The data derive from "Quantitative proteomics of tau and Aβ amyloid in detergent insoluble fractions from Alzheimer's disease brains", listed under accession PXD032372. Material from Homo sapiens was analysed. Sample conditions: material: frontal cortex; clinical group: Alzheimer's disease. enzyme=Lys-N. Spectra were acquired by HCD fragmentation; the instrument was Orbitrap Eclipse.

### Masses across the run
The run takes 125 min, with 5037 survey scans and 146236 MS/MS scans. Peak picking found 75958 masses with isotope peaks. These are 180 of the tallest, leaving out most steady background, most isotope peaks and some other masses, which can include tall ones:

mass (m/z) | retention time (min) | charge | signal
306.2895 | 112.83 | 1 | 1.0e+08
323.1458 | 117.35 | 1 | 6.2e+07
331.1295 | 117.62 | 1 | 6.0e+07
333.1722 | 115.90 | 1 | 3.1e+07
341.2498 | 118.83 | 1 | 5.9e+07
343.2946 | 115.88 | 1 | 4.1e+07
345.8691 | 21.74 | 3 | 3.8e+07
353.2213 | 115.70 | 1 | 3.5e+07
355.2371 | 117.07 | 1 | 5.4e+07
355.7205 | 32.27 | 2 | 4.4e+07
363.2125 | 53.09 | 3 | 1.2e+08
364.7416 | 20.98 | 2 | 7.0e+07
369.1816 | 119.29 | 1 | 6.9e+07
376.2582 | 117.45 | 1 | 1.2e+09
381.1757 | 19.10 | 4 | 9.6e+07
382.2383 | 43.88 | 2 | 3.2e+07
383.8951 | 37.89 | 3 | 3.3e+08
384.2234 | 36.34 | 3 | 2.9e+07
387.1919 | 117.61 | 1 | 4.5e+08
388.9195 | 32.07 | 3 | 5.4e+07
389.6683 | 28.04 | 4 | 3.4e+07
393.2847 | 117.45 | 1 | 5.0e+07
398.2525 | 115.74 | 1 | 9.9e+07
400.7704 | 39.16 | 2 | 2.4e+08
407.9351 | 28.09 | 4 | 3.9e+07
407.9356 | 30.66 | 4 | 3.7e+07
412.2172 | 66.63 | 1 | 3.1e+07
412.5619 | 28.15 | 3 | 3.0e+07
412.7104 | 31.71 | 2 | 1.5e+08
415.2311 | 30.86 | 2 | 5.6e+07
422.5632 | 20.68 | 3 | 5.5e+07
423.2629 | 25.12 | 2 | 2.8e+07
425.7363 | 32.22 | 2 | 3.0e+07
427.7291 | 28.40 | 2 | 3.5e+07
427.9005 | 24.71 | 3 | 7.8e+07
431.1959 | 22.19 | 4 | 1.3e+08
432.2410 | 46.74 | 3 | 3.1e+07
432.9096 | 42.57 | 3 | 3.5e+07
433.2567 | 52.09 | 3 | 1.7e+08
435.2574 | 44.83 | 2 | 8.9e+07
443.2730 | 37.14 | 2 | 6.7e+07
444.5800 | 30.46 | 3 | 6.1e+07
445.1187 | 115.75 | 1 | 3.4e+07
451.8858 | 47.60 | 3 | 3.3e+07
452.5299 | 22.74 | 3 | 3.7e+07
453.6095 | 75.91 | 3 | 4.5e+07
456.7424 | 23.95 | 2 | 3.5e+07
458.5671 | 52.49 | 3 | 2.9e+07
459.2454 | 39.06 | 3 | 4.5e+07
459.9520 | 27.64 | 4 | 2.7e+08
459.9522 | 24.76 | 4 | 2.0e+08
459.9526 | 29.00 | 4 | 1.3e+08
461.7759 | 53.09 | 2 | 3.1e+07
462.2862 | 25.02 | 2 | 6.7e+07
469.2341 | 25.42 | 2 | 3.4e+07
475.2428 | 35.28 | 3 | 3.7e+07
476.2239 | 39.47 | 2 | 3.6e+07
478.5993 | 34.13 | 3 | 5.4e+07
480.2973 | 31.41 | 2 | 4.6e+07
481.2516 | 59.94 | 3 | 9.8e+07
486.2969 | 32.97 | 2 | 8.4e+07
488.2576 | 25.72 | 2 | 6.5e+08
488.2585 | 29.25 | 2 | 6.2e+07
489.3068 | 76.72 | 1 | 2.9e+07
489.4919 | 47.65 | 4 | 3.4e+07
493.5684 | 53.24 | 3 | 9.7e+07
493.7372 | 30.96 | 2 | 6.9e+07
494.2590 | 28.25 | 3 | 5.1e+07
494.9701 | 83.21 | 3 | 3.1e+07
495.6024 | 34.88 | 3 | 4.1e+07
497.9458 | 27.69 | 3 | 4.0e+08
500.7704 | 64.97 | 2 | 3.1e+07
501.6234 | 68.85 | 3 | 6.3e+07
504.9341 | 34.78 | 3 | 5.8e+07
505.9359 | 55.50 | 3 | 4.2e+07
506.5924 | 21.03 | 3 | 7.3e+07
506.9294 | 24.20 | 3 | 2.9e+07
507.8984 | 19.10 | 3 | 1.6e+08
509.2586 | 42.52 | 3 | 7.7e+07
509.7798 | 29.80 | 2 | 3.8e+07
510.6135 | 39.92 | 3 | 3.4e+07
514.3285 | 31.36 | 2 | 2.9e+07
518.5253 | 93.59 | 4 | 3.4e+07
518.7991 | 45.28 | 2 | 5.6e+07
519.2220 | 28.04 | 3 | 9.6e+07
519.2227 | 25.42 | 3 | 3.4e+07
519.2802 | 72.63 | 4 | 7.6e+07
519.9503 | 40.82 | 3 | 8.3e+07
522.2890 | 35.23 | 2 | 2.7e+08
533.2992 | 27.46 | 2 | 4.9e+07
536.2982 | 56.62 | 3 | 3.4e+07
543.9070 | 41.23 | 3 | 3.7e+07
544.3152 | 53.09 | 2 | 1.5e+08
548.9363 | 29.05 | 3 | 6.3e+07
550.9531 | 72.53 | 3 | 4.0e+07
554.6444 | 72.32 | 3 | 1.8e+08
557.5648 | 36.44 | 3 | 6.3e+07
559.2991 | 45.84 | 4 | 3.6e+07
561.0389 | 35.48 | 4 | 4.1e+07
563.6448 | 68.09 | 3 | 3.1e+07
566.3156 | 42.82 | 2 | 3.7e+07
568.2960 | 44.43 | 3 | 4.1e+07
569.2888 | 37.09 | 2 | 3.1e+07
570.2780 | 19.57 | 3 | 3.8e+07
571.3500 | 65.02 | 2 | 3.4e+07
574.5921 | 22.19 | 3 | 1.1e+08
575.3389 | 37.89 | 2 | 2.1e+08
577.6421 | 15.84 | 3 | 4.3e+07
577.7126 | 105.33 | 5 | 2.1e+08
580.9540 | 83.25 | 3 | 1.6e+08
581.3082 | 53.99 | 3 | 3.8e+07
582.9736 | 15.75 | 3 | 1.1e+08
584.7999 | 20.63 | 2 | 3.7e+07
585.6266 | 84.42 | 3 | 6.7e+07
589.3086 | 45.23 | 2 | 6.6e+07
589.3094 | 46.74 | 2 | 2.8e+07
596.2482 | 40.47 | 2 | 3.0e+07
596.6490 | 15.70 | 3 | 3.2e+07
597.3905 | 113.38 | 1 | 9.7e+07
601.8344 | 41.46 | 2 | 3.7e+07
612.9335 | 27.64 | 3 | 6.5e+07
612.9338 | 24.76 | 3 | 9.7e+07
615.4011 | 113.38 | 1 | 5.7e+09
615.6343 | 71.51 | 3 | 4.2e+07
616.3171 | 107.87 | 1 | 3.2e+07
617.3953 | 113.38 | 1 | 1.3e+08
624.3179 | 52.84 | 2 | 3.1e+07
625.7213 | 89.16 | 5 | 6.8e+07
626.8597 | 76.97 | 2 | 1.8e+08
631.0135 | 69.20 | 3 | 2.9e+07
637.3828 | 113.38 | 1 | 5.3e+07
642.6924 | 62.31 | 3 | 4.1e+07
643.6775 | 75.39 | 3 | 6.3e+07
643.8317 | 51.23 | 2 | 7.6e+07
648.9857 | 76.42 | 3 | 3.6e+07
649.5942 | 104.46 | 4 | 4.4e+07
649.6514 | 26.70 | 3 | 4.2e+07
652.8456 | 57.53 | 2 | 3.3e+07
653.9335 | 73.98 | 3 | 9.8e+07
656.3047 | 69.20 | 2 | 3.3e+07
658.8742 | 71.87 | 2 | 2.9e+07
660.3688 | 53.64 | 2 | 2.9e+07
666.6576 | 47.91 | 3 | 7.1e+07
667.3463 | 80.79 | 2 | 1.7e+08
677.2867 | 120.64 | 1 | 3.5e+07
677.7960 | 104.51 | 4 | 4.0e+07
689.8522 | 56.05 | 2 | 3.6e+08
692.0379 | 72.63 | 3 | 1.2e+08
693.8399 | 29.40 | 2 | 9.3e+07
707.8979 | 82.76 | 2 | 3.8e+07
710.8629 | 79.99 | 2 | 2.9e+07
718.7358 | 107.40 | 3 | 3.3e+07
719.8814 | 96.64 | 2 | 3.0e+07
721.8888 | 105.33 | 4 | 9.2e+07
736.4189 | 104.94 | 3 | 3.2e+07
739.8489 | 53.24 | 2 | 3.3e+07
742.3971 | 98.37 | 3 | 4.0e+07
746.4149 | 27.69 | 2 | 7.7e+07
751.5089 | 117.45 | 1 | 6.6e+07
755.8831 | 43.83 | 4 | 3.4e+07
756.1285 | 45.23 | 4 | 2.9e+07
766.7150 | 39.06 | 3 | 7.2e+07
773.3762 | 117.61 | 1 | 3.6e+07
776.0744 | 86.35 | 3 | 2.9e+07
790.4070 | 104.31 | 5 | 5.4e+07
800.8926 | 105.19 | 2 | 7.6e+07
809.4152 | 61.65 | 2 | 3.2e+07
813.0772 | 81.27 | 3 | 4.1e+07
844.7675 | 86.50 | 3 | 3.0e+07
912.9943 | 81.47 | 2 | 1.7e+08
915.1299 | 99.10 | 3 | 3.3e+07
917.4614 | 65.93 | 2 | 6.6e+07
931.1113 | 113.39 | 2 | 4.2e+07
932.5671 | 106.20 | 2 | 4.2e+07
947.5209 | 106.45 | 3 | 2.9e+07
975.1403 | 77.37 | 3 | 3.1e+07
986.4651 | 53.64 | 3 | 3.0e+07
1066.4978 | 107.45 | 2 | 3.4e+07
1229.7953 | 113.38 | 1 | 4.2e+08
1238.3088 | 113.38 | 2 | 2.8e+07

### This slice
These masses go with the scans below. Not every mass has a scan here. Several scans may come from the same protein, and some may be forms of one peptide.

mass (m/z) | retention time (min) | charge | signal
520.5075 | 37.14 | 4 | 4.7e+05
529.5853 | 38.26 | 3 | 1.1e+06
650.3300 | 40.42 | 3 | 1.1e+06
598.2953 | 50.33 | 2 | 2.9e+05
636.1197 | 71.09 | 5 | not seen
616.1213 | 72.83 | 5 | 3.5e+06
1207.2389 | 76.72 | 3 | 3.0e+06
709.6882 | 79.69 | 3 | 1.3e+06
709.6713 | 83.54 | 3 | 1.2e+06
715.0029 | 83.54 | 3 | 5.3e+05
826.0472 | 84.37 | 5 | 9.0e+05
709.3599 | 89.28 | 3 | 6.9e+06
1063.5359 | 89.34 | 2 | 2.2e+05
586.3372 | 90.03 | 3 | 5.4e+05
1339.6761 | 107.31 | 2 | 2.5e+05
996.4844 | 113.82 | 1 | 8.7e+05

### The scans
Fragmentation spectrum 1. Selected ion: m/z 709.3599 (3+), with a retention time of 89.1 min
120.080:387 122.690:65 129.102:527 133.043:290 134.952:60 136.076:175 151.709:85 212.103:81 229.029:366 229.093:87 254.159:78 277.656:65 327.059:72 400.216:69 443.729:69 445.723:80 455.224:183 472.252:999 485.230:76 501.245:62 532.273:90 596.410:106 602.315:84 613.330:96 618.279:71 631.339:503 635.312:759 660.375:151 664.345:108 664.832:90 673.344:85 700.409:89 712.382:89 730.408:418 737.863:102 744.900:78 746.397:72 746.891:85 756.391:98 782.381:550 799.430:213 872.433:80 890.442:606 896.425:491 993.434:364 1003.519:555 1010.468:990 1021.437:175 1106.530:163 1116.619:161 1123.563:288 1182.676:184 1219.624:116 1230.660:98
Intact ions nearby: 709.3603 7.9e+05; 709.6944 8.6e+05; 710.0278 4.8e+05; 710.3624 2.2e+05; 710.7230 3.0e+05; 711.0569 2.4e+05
First choice: KSGTASVVC[+57.0215]LLNNFYPREA (0.99)
From: Immunoglobulin kappa constant (IGKC, P01834) (or a close relative)
Marked peaks:
120.08: Imm-F
133.04: Imm-C(cam)
136.08: Imm-Y
229.09: int(NN)
254.16: int(PR)
445.72: b9^2
455.22: y4-17
472.25: y4
501.25: int(C[+57.0215]LLN)
532.27: b6
613.33: b7-18
618.28: y5-17
631.34: b7
635.31: y5
664.35: b13-17^2
730.41: b8
737.86: b14-17^2
746.40: b14^2
782.38: y6
872.43: b9-18
890.44: b9
896.43: y7
993.43: y8-17
1003.52: b10
1010.47: y8
1106.53: y9-17
1116.62: b11
1123.56: y9
1219.62: y10-17
1230.66: b12

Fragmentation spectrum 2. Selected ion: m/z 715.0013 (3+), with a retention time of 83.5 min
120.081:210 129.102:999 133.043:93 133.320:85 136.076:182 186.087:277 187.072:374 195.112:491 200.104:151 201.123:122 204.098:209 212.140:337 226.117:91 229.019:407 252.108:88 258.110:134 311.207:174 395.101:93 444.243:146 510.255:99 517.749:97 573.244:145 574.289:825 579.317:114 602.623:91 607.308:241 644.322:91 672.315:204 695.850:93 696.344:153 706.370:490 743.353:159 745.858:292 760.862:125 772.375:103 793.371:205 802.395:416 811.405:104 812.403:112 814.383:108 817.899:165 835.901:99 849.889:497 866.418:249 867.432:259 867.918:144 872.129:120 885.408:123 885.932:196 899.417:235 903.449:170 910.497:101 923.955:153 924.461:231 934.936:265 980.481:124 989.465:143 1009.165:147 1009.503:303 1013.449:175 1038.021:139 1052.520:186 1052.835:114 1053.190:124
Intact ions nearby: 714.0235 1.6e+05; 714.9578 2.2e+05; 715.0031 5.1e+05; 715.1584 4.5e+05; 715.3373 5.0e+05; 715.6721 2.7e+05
First choice: KSDIYVC[+57.0215]M[+15.9949]ISYAHNVAAQG (0.99)
From: Rab GDP dissociation inhibitor alpha (GDI1, P31150)
Marked peaks:
133.04: Imm-C(cam)
136.08: Imm-Y
186.09: y2-18
187.07: y2-17
204.10: y2
258.11: y3-17
444.24: b4
579.32: a5
607.31: b5
696.34: y7
706.37: b6
849.89: b14^2
866.42: b7
899.42: b15^2
934.94: b16^2
1013.45: b8

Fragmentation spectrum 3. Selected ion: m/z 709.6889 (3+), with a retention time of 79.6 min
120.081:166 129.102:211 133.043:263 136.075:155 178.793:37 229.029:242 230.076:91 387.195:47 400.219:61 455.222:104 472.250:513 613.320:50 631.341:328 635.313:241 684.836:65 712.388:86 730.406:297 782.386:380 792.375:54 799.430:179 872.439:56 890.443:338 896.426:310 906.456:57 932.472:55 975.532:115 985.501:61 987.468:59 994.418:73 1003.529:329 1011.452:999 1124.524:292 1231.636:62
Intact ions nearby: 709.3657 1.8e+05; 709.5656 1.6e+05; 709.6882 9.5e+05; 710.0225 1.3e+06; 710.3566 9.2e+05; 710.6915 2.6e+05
Against scan 1, this peptide measures about 0.99 Da heavier. The peaks in common include scan 1's b7, b8, b9, b10, y4, y5, y6 and y7. Moved by the same mass: scan 1's b12 to 1231.64, y8 to 1011.45.
First choice: KSGTASVVC[+57.0215]LLN[+0.9840]NFYPREA (0.98)
From: Immunoglobulin kappa constant (IGKC, P01834) (or a close relative)
Marked peaks:
120.08: Imm-F
133.04: Imm-C(cam)
136.08: Imm-Y
230.08: int(N[+0.9840]N)
455.22: y4-17
472.25: y4
631.34: b7
635.31: y5
712.39: b8-18
730.41: b8
782.39: y6
872.44: b9-18
890.44: b9
896.43: y7
975.53: a10
985.50: b10-18
994.42: y8-17
1003.53: b10
1011.45: y8
1124.52: y9
1231.64: b12

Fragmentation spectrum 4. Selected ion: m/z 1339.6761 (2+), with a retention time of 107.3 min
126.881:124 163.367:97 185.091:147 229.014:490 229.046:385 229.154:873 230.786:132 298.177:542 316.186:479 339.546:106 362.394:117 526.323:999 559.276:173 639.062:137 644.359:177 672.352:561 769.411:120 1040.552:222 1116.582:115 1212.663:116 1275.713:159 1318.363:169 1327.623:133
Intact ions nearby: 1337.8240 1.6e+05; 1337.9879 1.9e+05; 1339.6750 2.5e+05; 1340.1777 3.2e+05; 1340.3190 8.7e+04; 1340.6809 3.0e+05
First choice: KSDVEIPATVTAFSFEDDTVPLSPL (0.90)
From: Gamma-adducin (ADD3, Q9UEY8)
Marked peaks:
185.09: int(SP)
229.15: y2
298.18: y3-18
316.19: y3
526.32: y5
559.28: b5
644.36: a6
672.35: b6
769.41: b7
1040.55: b10
1212.66: b12

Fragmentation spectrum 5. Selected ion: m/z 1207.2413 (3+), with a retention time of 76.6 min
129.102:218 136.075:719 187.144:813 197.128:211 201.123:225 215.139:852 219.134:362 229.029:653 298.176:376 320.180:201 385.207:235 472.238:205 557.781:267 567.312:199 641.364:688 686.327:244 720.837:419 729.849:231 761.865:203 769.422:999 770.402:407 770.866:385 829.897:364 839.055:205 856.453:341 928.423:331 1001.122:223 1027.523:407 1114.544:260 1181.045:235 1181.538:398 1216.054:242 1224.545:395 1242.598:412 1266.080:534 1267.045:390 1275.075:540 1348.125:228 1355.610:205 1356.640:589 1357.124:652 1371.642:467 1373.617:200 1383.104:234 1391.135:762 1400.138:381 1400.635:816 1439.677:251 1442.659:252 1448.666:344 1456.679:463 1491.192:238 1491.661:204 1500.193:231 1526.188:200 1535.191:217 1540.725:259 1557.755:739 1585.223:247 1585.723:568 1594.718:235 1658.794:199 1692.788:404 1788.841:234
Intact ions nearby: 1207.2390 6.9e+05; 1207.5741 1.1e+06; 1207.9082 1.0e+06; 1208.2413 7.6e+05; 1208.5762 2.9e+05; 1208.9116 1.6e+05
First choice: KVDNALQSGNSQESVTEQDSKDSTYSLSSTLTLS (0.99)
From: Immunoglobulin kappa constant (IGKC, P01834) (or a close relative)
Marked peaks:
136.08: Imm-Y
187.14: int(TL-28)
197.13: int(TL-18)
201.12: y2-18
215.14: int(TL)
219.13: y2
320.18: y3
385.21: b7^2
557.78: b11^2
641.36: b6
686.33: b13^2
720.84: b14-18^2
729.85: b14^2
769.42: b7
770.87: b15-17^2
829.90: b16^2
856.45: b8
1027.52: b10
1114.54: b11
1181.05: b22^2
1181.54: b22^2 M+1
1216.05: b23-17^2
1224.55: b23^2
1242.60: b12
1266.08: b24-18^2
1275.08: b24^2
1348.13: b25-17^2
1356.64: b25^2
1371.64: b13
1373.62: y26-18^2
1391.14: b26-18^2
1400.14: b26^2
1400.64: b26^2 M+1
1456.68: b27^2
1491.19: b28-18^2
1491.66: b28-17^2
1500.19: b28^2
1535.19: b29-17^2
1540.73: b15-17
1557.76: b15
1585.22: b30-18^2
1585.72: b30-17^2
1658.79: b16
1692.79: b32-17^2

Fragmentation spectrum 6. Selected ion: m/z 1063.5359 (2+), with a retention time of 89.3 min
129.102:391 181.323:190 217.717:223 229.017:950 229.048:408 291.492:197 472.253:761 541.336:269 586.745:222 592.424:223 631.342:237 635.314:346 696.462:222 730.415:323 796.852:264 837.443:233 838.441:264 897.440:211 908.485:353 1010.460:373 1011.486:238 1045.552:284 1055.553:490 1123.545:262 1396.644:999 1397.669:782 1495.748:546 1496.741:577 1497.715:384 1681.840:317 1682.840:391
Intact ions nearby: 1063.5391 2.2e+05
Same neutral mass as scan 1, in a different charge state and at about the same time. Shared peaks include that scan's b7, b8, y4, y5, y8 and y9.
First choice: KSGTASVVC[+57.0215]LLNNFYPREA (0.90)
From: Immunoglobulin kappa constant (IGKC, P01834) (or a close relative)
Marked peaks:
472.25: y4
631.34: b7
635.31: y5
730.42: b8
1010.46: y8
1123.55: y9
1396.64: y11
1495.75: y12
1496.74: y12 M+1
1681.84: y14
1682.84: y14 M+1

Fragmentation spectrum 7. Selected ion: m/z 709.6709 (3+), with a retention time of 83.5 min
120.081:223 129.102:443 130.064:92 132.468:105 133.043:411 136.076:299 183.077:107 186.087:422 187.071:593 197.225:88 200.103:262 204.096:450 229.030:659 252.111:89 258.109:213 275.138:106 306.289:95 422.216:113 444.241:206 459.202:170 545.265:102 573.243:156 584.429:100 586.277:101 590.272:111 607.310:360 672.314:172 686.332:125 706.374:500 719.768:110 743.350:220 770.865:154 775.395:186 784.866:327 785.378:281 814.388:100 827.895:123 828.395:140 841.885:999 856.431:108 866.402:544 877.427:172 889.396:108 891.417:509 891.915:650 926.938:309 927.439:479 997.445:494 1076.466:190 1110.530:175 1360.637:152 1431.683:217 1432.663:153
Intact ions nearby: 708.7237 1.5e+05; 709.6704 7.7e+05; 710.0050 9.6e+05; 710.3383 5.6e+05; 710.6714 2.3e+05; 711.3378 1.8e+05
Relative to scan 2, the neutral mass is about 15.99 Da lighter. The peaks in common include that scan's b4, b5, b6, b7 and y2. Shifted by that mass, divided by the ion's charge: scan 2's b8 to 997.45, b14^2 to 841.89, b15^2 to 891.42, b16^2 to 926.94.
First choice: KSDIYVC[+57.0215]MISYAHNVAAQG (0.99)
From: Rab GDP dissociation inhibitor alpha (GDI1, P31150)
Marked peaks:
133.04: Imm-C(cam)
136.08: Imm-Y
186.09: y2-18
187.07: y2-17
200.10: int(AQ)
204.10: y2
252.11: int(HN)
258.11: y3-17
275.14: y3
422.22: int(AHNV)
444.24: b4
590.27: b5-17
607.31: b5
672.31: b11-17^2
706.37: b6
784.87: b13^2
841.89: b14^2
866.40: b7
891.42: b15^2
891.92: b15^2 M+1
926.94: b16^2
927.44: b16^2 M+1
997.45: b8
1110.53: b9
1360.64: b11
1431.68: b12

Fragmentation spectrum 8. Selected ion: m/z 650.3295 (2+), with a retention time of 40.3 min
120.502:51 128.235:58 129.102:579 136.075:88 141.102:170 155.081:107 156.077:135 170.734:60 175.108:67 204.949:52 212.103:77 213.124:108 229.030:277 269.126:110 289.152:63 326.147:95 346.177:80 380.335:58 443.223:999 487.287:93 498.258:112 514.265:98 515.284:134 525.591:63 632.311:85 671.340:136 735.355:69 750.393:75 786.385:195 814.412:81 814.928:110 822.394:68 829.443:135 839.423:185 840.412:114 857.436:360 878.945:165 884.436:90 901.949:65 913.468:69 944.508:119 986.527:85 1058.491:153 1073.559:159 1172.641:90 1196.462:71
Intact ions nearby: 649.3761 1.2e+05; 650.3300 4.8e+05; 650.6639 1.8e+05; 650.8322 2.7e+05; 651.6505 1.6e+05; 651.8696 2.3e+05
First choice: KSE[+57.0215]LPSSAPGGGGV (0.30)
From: FXYD domain-containing ion transport regulator 7 (FXYD7, P58549), if the peptide is right
Marked peaks:
175.11: y2
212.10: int(PGG)
269.13: int(PGGG)
289.15: y4
326.15: int(PGGGG)
346.18: y5
443.22: y6
487.29: a4
498.26: b4-17
514.27: y7
515.28: b4
786.39: b7
829.44: a8
839.42: b8-18
840.41: b8-17
857.44: b8

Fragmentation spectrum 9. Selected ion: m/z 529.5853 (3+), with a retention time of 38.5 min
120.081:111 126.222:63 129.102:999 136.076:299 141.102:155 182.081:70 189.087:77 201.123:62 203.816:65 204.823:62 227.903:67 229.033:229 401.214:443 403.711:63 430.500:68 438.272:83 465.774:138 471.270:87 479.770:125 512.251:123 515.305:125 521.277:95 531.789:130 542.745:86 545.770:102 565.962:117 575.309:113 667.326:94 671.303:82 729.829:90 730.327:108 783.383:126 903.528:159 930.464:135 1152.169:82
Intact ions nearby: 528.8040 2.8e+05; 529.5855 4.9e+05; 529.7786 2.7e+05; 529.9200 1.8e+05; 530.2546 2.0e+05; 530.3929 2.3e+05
First choice: unknown

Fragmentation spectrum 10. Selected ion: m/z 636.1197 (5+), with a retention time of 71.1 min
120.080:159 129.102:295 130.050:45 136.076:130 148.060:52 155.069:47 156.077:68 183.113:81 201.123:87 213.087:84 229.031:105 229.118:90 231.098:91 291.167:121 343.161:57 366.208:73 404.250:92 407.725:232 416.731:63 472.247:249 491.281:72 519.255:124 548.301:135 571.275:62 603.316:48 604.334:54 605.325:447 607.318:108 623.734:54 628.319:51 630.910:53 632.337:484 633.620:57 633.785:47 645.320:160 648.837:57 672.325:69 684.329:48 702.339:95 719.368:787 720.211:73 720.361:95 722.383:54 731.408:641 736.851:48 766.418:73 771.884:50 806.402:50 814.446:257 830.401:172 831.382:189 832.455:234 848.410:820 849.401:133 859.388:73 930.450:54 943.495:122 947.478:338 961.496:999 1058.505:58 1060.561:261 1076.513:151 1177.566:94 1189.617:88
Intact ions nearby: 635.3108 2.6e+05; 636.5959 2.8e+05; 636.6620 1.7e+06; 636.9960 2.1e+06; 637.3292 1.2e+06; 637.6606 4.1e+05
First choice: KQQGLEENHELFSKSFISMEVPVMVVNG (0.60)
From: a variant or close relative of Gamma-adducin (ADD3, Q9UEY8), if the peptide is right
Marked peaks:
120.08: b2-18^2
519.26: y5
645.32: b11-17^2
814.45: y8
930.45: b24^3
943.50: y9
Probable second peptide in the scan: KGADFLVTEVENGGSLGSK (3+), giving y3 291.17, y4 404.25, y5 491.28, y6 548.30, y7 605.33, b6 632.34, y8 719.37, b7 731.41, b8 832.46, y9 848.41, y10 947.48, b9 961.50, b10 1060.56, y12 1177.57, b11 1189.62

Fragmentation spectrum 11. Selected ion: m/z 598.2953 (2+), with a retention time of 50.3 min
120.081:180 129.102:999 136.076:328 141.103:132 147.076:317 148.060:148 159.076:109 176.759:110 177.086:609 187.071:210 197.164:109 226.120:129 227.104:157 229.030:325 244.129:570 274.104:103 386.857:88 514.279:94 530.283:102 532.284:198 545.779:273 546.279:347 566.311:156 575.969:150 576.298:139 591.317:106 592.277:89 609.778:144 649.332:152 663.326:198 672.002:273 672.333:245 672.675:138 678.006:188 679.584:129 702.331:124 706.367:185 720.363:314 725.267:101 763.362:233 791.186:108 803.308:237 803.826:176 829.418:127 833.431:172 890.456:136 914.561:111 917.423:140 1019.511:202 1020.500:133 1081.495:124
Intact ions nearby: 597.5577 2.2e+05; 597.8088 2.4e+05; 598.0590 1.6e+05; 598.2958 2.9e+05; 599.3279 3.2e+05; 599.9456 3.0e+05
First choice: KYIEDAIGESA (0.99)
From: Vesicular glutamate transporter 1 (SLC17A7, Q9P2U7)
Marked peaks:
136.08: Imm-Y
159.08: y2-18
177.09: y2
649.33: b5
720.36: b6
833.43: b7
890.46: b8
1019.51: b9

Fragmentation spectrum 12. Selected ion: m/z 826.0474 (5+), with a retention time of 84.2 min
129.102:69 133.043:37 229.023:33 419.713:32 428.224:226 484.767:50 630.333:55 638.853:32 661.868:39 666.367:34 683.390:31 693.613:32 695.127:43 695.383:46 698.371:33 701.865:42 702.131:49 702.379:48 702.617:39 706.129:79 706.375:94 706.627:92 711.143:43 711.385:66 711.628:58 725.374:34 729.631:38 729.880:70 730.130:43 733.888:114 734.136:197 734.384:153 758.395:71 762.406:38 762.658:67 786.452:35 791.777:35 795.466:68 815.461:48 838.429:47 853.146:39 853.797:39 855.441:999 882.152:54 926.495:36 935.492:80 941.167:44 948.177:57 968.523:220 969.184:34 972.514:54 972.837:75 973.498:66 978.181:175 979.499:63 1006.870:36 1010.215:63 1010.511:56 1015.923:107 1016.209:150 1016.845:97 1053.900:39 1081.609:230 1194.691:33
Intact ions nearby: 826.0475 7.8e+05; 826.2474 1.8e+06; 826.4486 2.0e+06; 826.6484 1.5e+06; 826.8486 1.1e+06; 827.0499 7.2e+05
First choice: KAGQVIRIIC[+57.0215]ILSHPIKNTNDANSC[+57.0215]QIIIPQNQVNR (0.90)
From: Rab GDP dissociation inhibitor alpha (GDI1, P31150)
Marked peaks:
133.04: Imm-C(cam)
419.71: y7-17^2
428.22: y7^2
484.77: y8^2
630.33: y5
661.87: y11^2
758.40: y6
786.45: b14-18^2
795.47: b14^2
838.43: y7-17
853.15: b23^3
855.44: y7
882.15: b24^3
935.49: b25^3
968.52: y8
978.18: b26^3
1081.61: y9
1194.69: y10

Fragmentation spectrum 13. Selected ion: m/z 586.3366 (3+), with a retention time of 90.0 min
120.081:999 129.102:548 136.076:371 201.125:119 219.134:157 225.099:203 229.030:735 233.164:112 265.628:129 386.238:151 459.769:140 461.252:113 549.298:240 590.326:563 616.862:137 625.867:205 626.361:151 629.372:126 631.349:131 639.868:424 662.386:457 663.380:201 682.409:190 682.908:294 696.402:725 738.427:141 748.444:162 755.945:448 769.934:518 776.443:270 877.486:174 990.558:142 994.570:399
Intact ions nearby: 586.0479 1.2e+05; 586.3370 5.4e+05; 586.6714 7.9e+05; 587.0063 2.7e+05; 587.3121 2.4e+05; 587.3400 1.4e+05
First choice: KGTVYLTPYRVIFLS (0.99)
From: WW domain-binding protein 2 (WBP2, Q969T9)
Marked peaks:
120.08: Imm-F
136.08: Imm-Y
201.13: y2-18
219.13: y2
386.24: b4
549.30: b5
590.33: b10^2
629.37: int(PYRVI)
631.35: b11-17^2
639.87: b11^2
662.39: b6
696.40: b12^2
769.93: b13^2
776.44: int(PYRVIF)
994.57: y8

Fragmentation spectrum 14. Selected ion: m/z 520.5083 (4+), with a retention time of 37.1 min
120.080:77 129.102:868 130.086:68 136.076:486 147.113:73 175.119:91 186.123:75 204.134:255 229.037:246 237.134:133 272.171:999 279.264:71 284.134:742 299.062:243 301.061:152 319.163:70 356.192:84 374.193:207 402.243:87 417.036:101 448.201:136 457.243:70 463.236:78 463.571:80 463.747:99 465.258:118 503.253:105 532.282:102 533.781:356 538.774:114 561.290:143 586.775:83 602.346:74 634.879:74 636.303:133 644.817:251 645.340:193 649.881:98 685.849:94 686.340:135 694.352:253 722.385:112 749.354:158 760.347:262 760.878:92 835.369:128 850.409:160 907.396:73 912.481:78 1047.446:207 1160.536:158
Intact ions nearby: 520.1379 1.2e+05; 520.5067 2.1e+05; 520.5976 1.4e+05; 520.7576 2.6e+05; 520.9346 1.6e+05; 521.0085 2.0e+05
First choice: KRGQTC[+57.0215]VVHYTGMLEDGK (0.99)
From: Peptidyl-prolyl cis-trans isomerase FKBP1A (FKBP1A, P62942)
Marked peaks:
129.10: y1-18
130.09: y1-17
136.08: Imm-Y
147.11: y1
186.12: y2-18
204.13: y2
319.16: y3
356.19: b9^3
448.20: y4
463.24: b12^3
463.57: b12^3 M+1
465.26: b8^2
533.78: b9^2
561.29: y5
694.35: b12^2
749.35: y7
850.41: y8
912.48: b8-17

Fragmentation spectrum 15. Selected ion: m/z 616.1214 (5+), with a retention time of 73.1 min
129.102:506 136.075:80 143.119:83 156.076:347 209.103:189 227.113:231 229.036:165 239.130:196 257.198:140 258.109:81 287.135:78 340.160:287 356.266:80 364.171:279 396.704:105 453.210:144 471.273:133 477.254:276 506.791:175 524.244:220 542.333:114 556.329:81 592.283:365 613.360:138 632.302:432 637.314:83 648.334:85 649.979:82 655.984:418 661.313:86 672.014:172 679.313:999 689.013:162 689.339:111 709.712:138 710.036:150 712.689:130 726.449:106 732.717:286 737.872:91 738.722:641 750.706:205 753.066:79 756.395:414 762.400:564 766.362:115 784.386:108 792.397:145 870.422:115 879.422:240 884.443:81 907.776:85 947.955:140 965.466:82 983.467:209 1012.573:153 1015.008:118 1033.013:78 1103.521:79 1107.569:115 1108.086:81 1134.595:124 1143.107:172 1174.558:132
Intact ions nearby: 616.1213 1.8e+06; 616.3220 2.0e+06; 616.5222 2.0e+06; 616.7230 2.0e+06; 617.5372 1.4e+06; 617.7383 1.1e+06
First choice: KRVTQILQSPAFREDLEC[+57.0215]LIQEQM[+15.9949]K (0.30) / AEIKRYESQLRDLERQSEQQRETLA (0.15)
More than one peptide fits the precursor and some of the fragments.
From: Gamma-adducin (ADD3, Q9UEY8), if the peptide is right
Marked peaks (first sequence):
129.10: y1-18
340.16: y5^2
396.70: y6^2
524.24: y8-18^2
679.31: y5
726.45: b6
762.40: b19^3
784.39: y19^3
792.40: y6
1134.60: b19-17^2
1143.11: b19^2

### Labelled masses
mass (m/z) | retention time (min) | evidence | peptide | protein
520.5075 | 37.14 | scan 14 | KRGQTC[+57.0215]VVHYTGMLEDGK | FKBP1A
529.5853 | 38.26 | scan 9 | unassigned | -
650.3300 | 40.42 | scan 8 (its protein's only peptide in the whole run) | KSE[+57.0215]LPSSAPGGGGV (only a guess) | FXYD7, if the peptide is right (rests on one peptide)
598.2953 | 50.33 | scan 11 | KYIEDAIGESA | SLC17A7
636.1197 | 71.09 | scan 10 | KQQGLEENHELFSKSFISMEVPVMVVNG (uncertain) | a variant or close relative of ADD3, if the peptide is right
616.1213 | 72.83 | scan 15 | KRVTQILQSPAFREDLEC[+57.0215]LIQEQM[+15.9949]K (only a guess) | ADD3, if the peptide is right
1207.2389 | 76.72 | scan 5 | KVDNALQSGNSQESVTEQDSKDSTYSLSSTLTLS | IGKC (or a close relative)
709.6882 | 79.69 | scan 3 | KSGTASVVC[+57.0215]LLN[+0.9840]NFYPREA | IGKC (or a close relative)
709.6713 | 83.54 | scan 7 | KSDIYVC[+57.0215]MISYAHNVAAQG | GDI1
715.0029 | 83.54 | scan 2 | KSDIYVC[+57.0215]M[+15.9949]ISYAHNVAAQG | GDI1
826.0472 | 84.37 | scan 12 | KAGQVIRIIC[+57.0215]ILSHPIKNTNDANSC[+57.0215]QIIIPQNQVNR | GDI1
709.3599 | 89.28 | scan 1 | KSGTASVVC[+57.0215]LLNNFYPREA | IGKC (or a close relative)
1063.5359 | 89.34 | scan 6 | KSGTASVVC[+57.0215]LLNNFYPREA | IGKC (or a close relative)
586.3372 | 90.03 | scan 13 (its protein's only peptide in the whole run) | KGTVYLTPYRVIFLS | WBP2 (rests on one peptide)
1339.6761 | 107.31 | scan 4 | KSDVEIPATVTAFSFEDDTVPLSPL | ADD3
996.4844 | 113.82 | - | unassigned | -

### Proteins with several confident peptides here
- Scans 1, 3, 5 and 6: 2 peptides of Immunoglobulin kappa constant (IGKC, P01834). These scans cover residues 19-37 and 42-75 of its 107 residues. Each could also come from a close relative.
- Scans 2, 7 and 12: 2 peptides of Rab GDP dissociation inhibitor alpha (GDI1, P31150). These scans cover residues 293-347 of its 447 residues.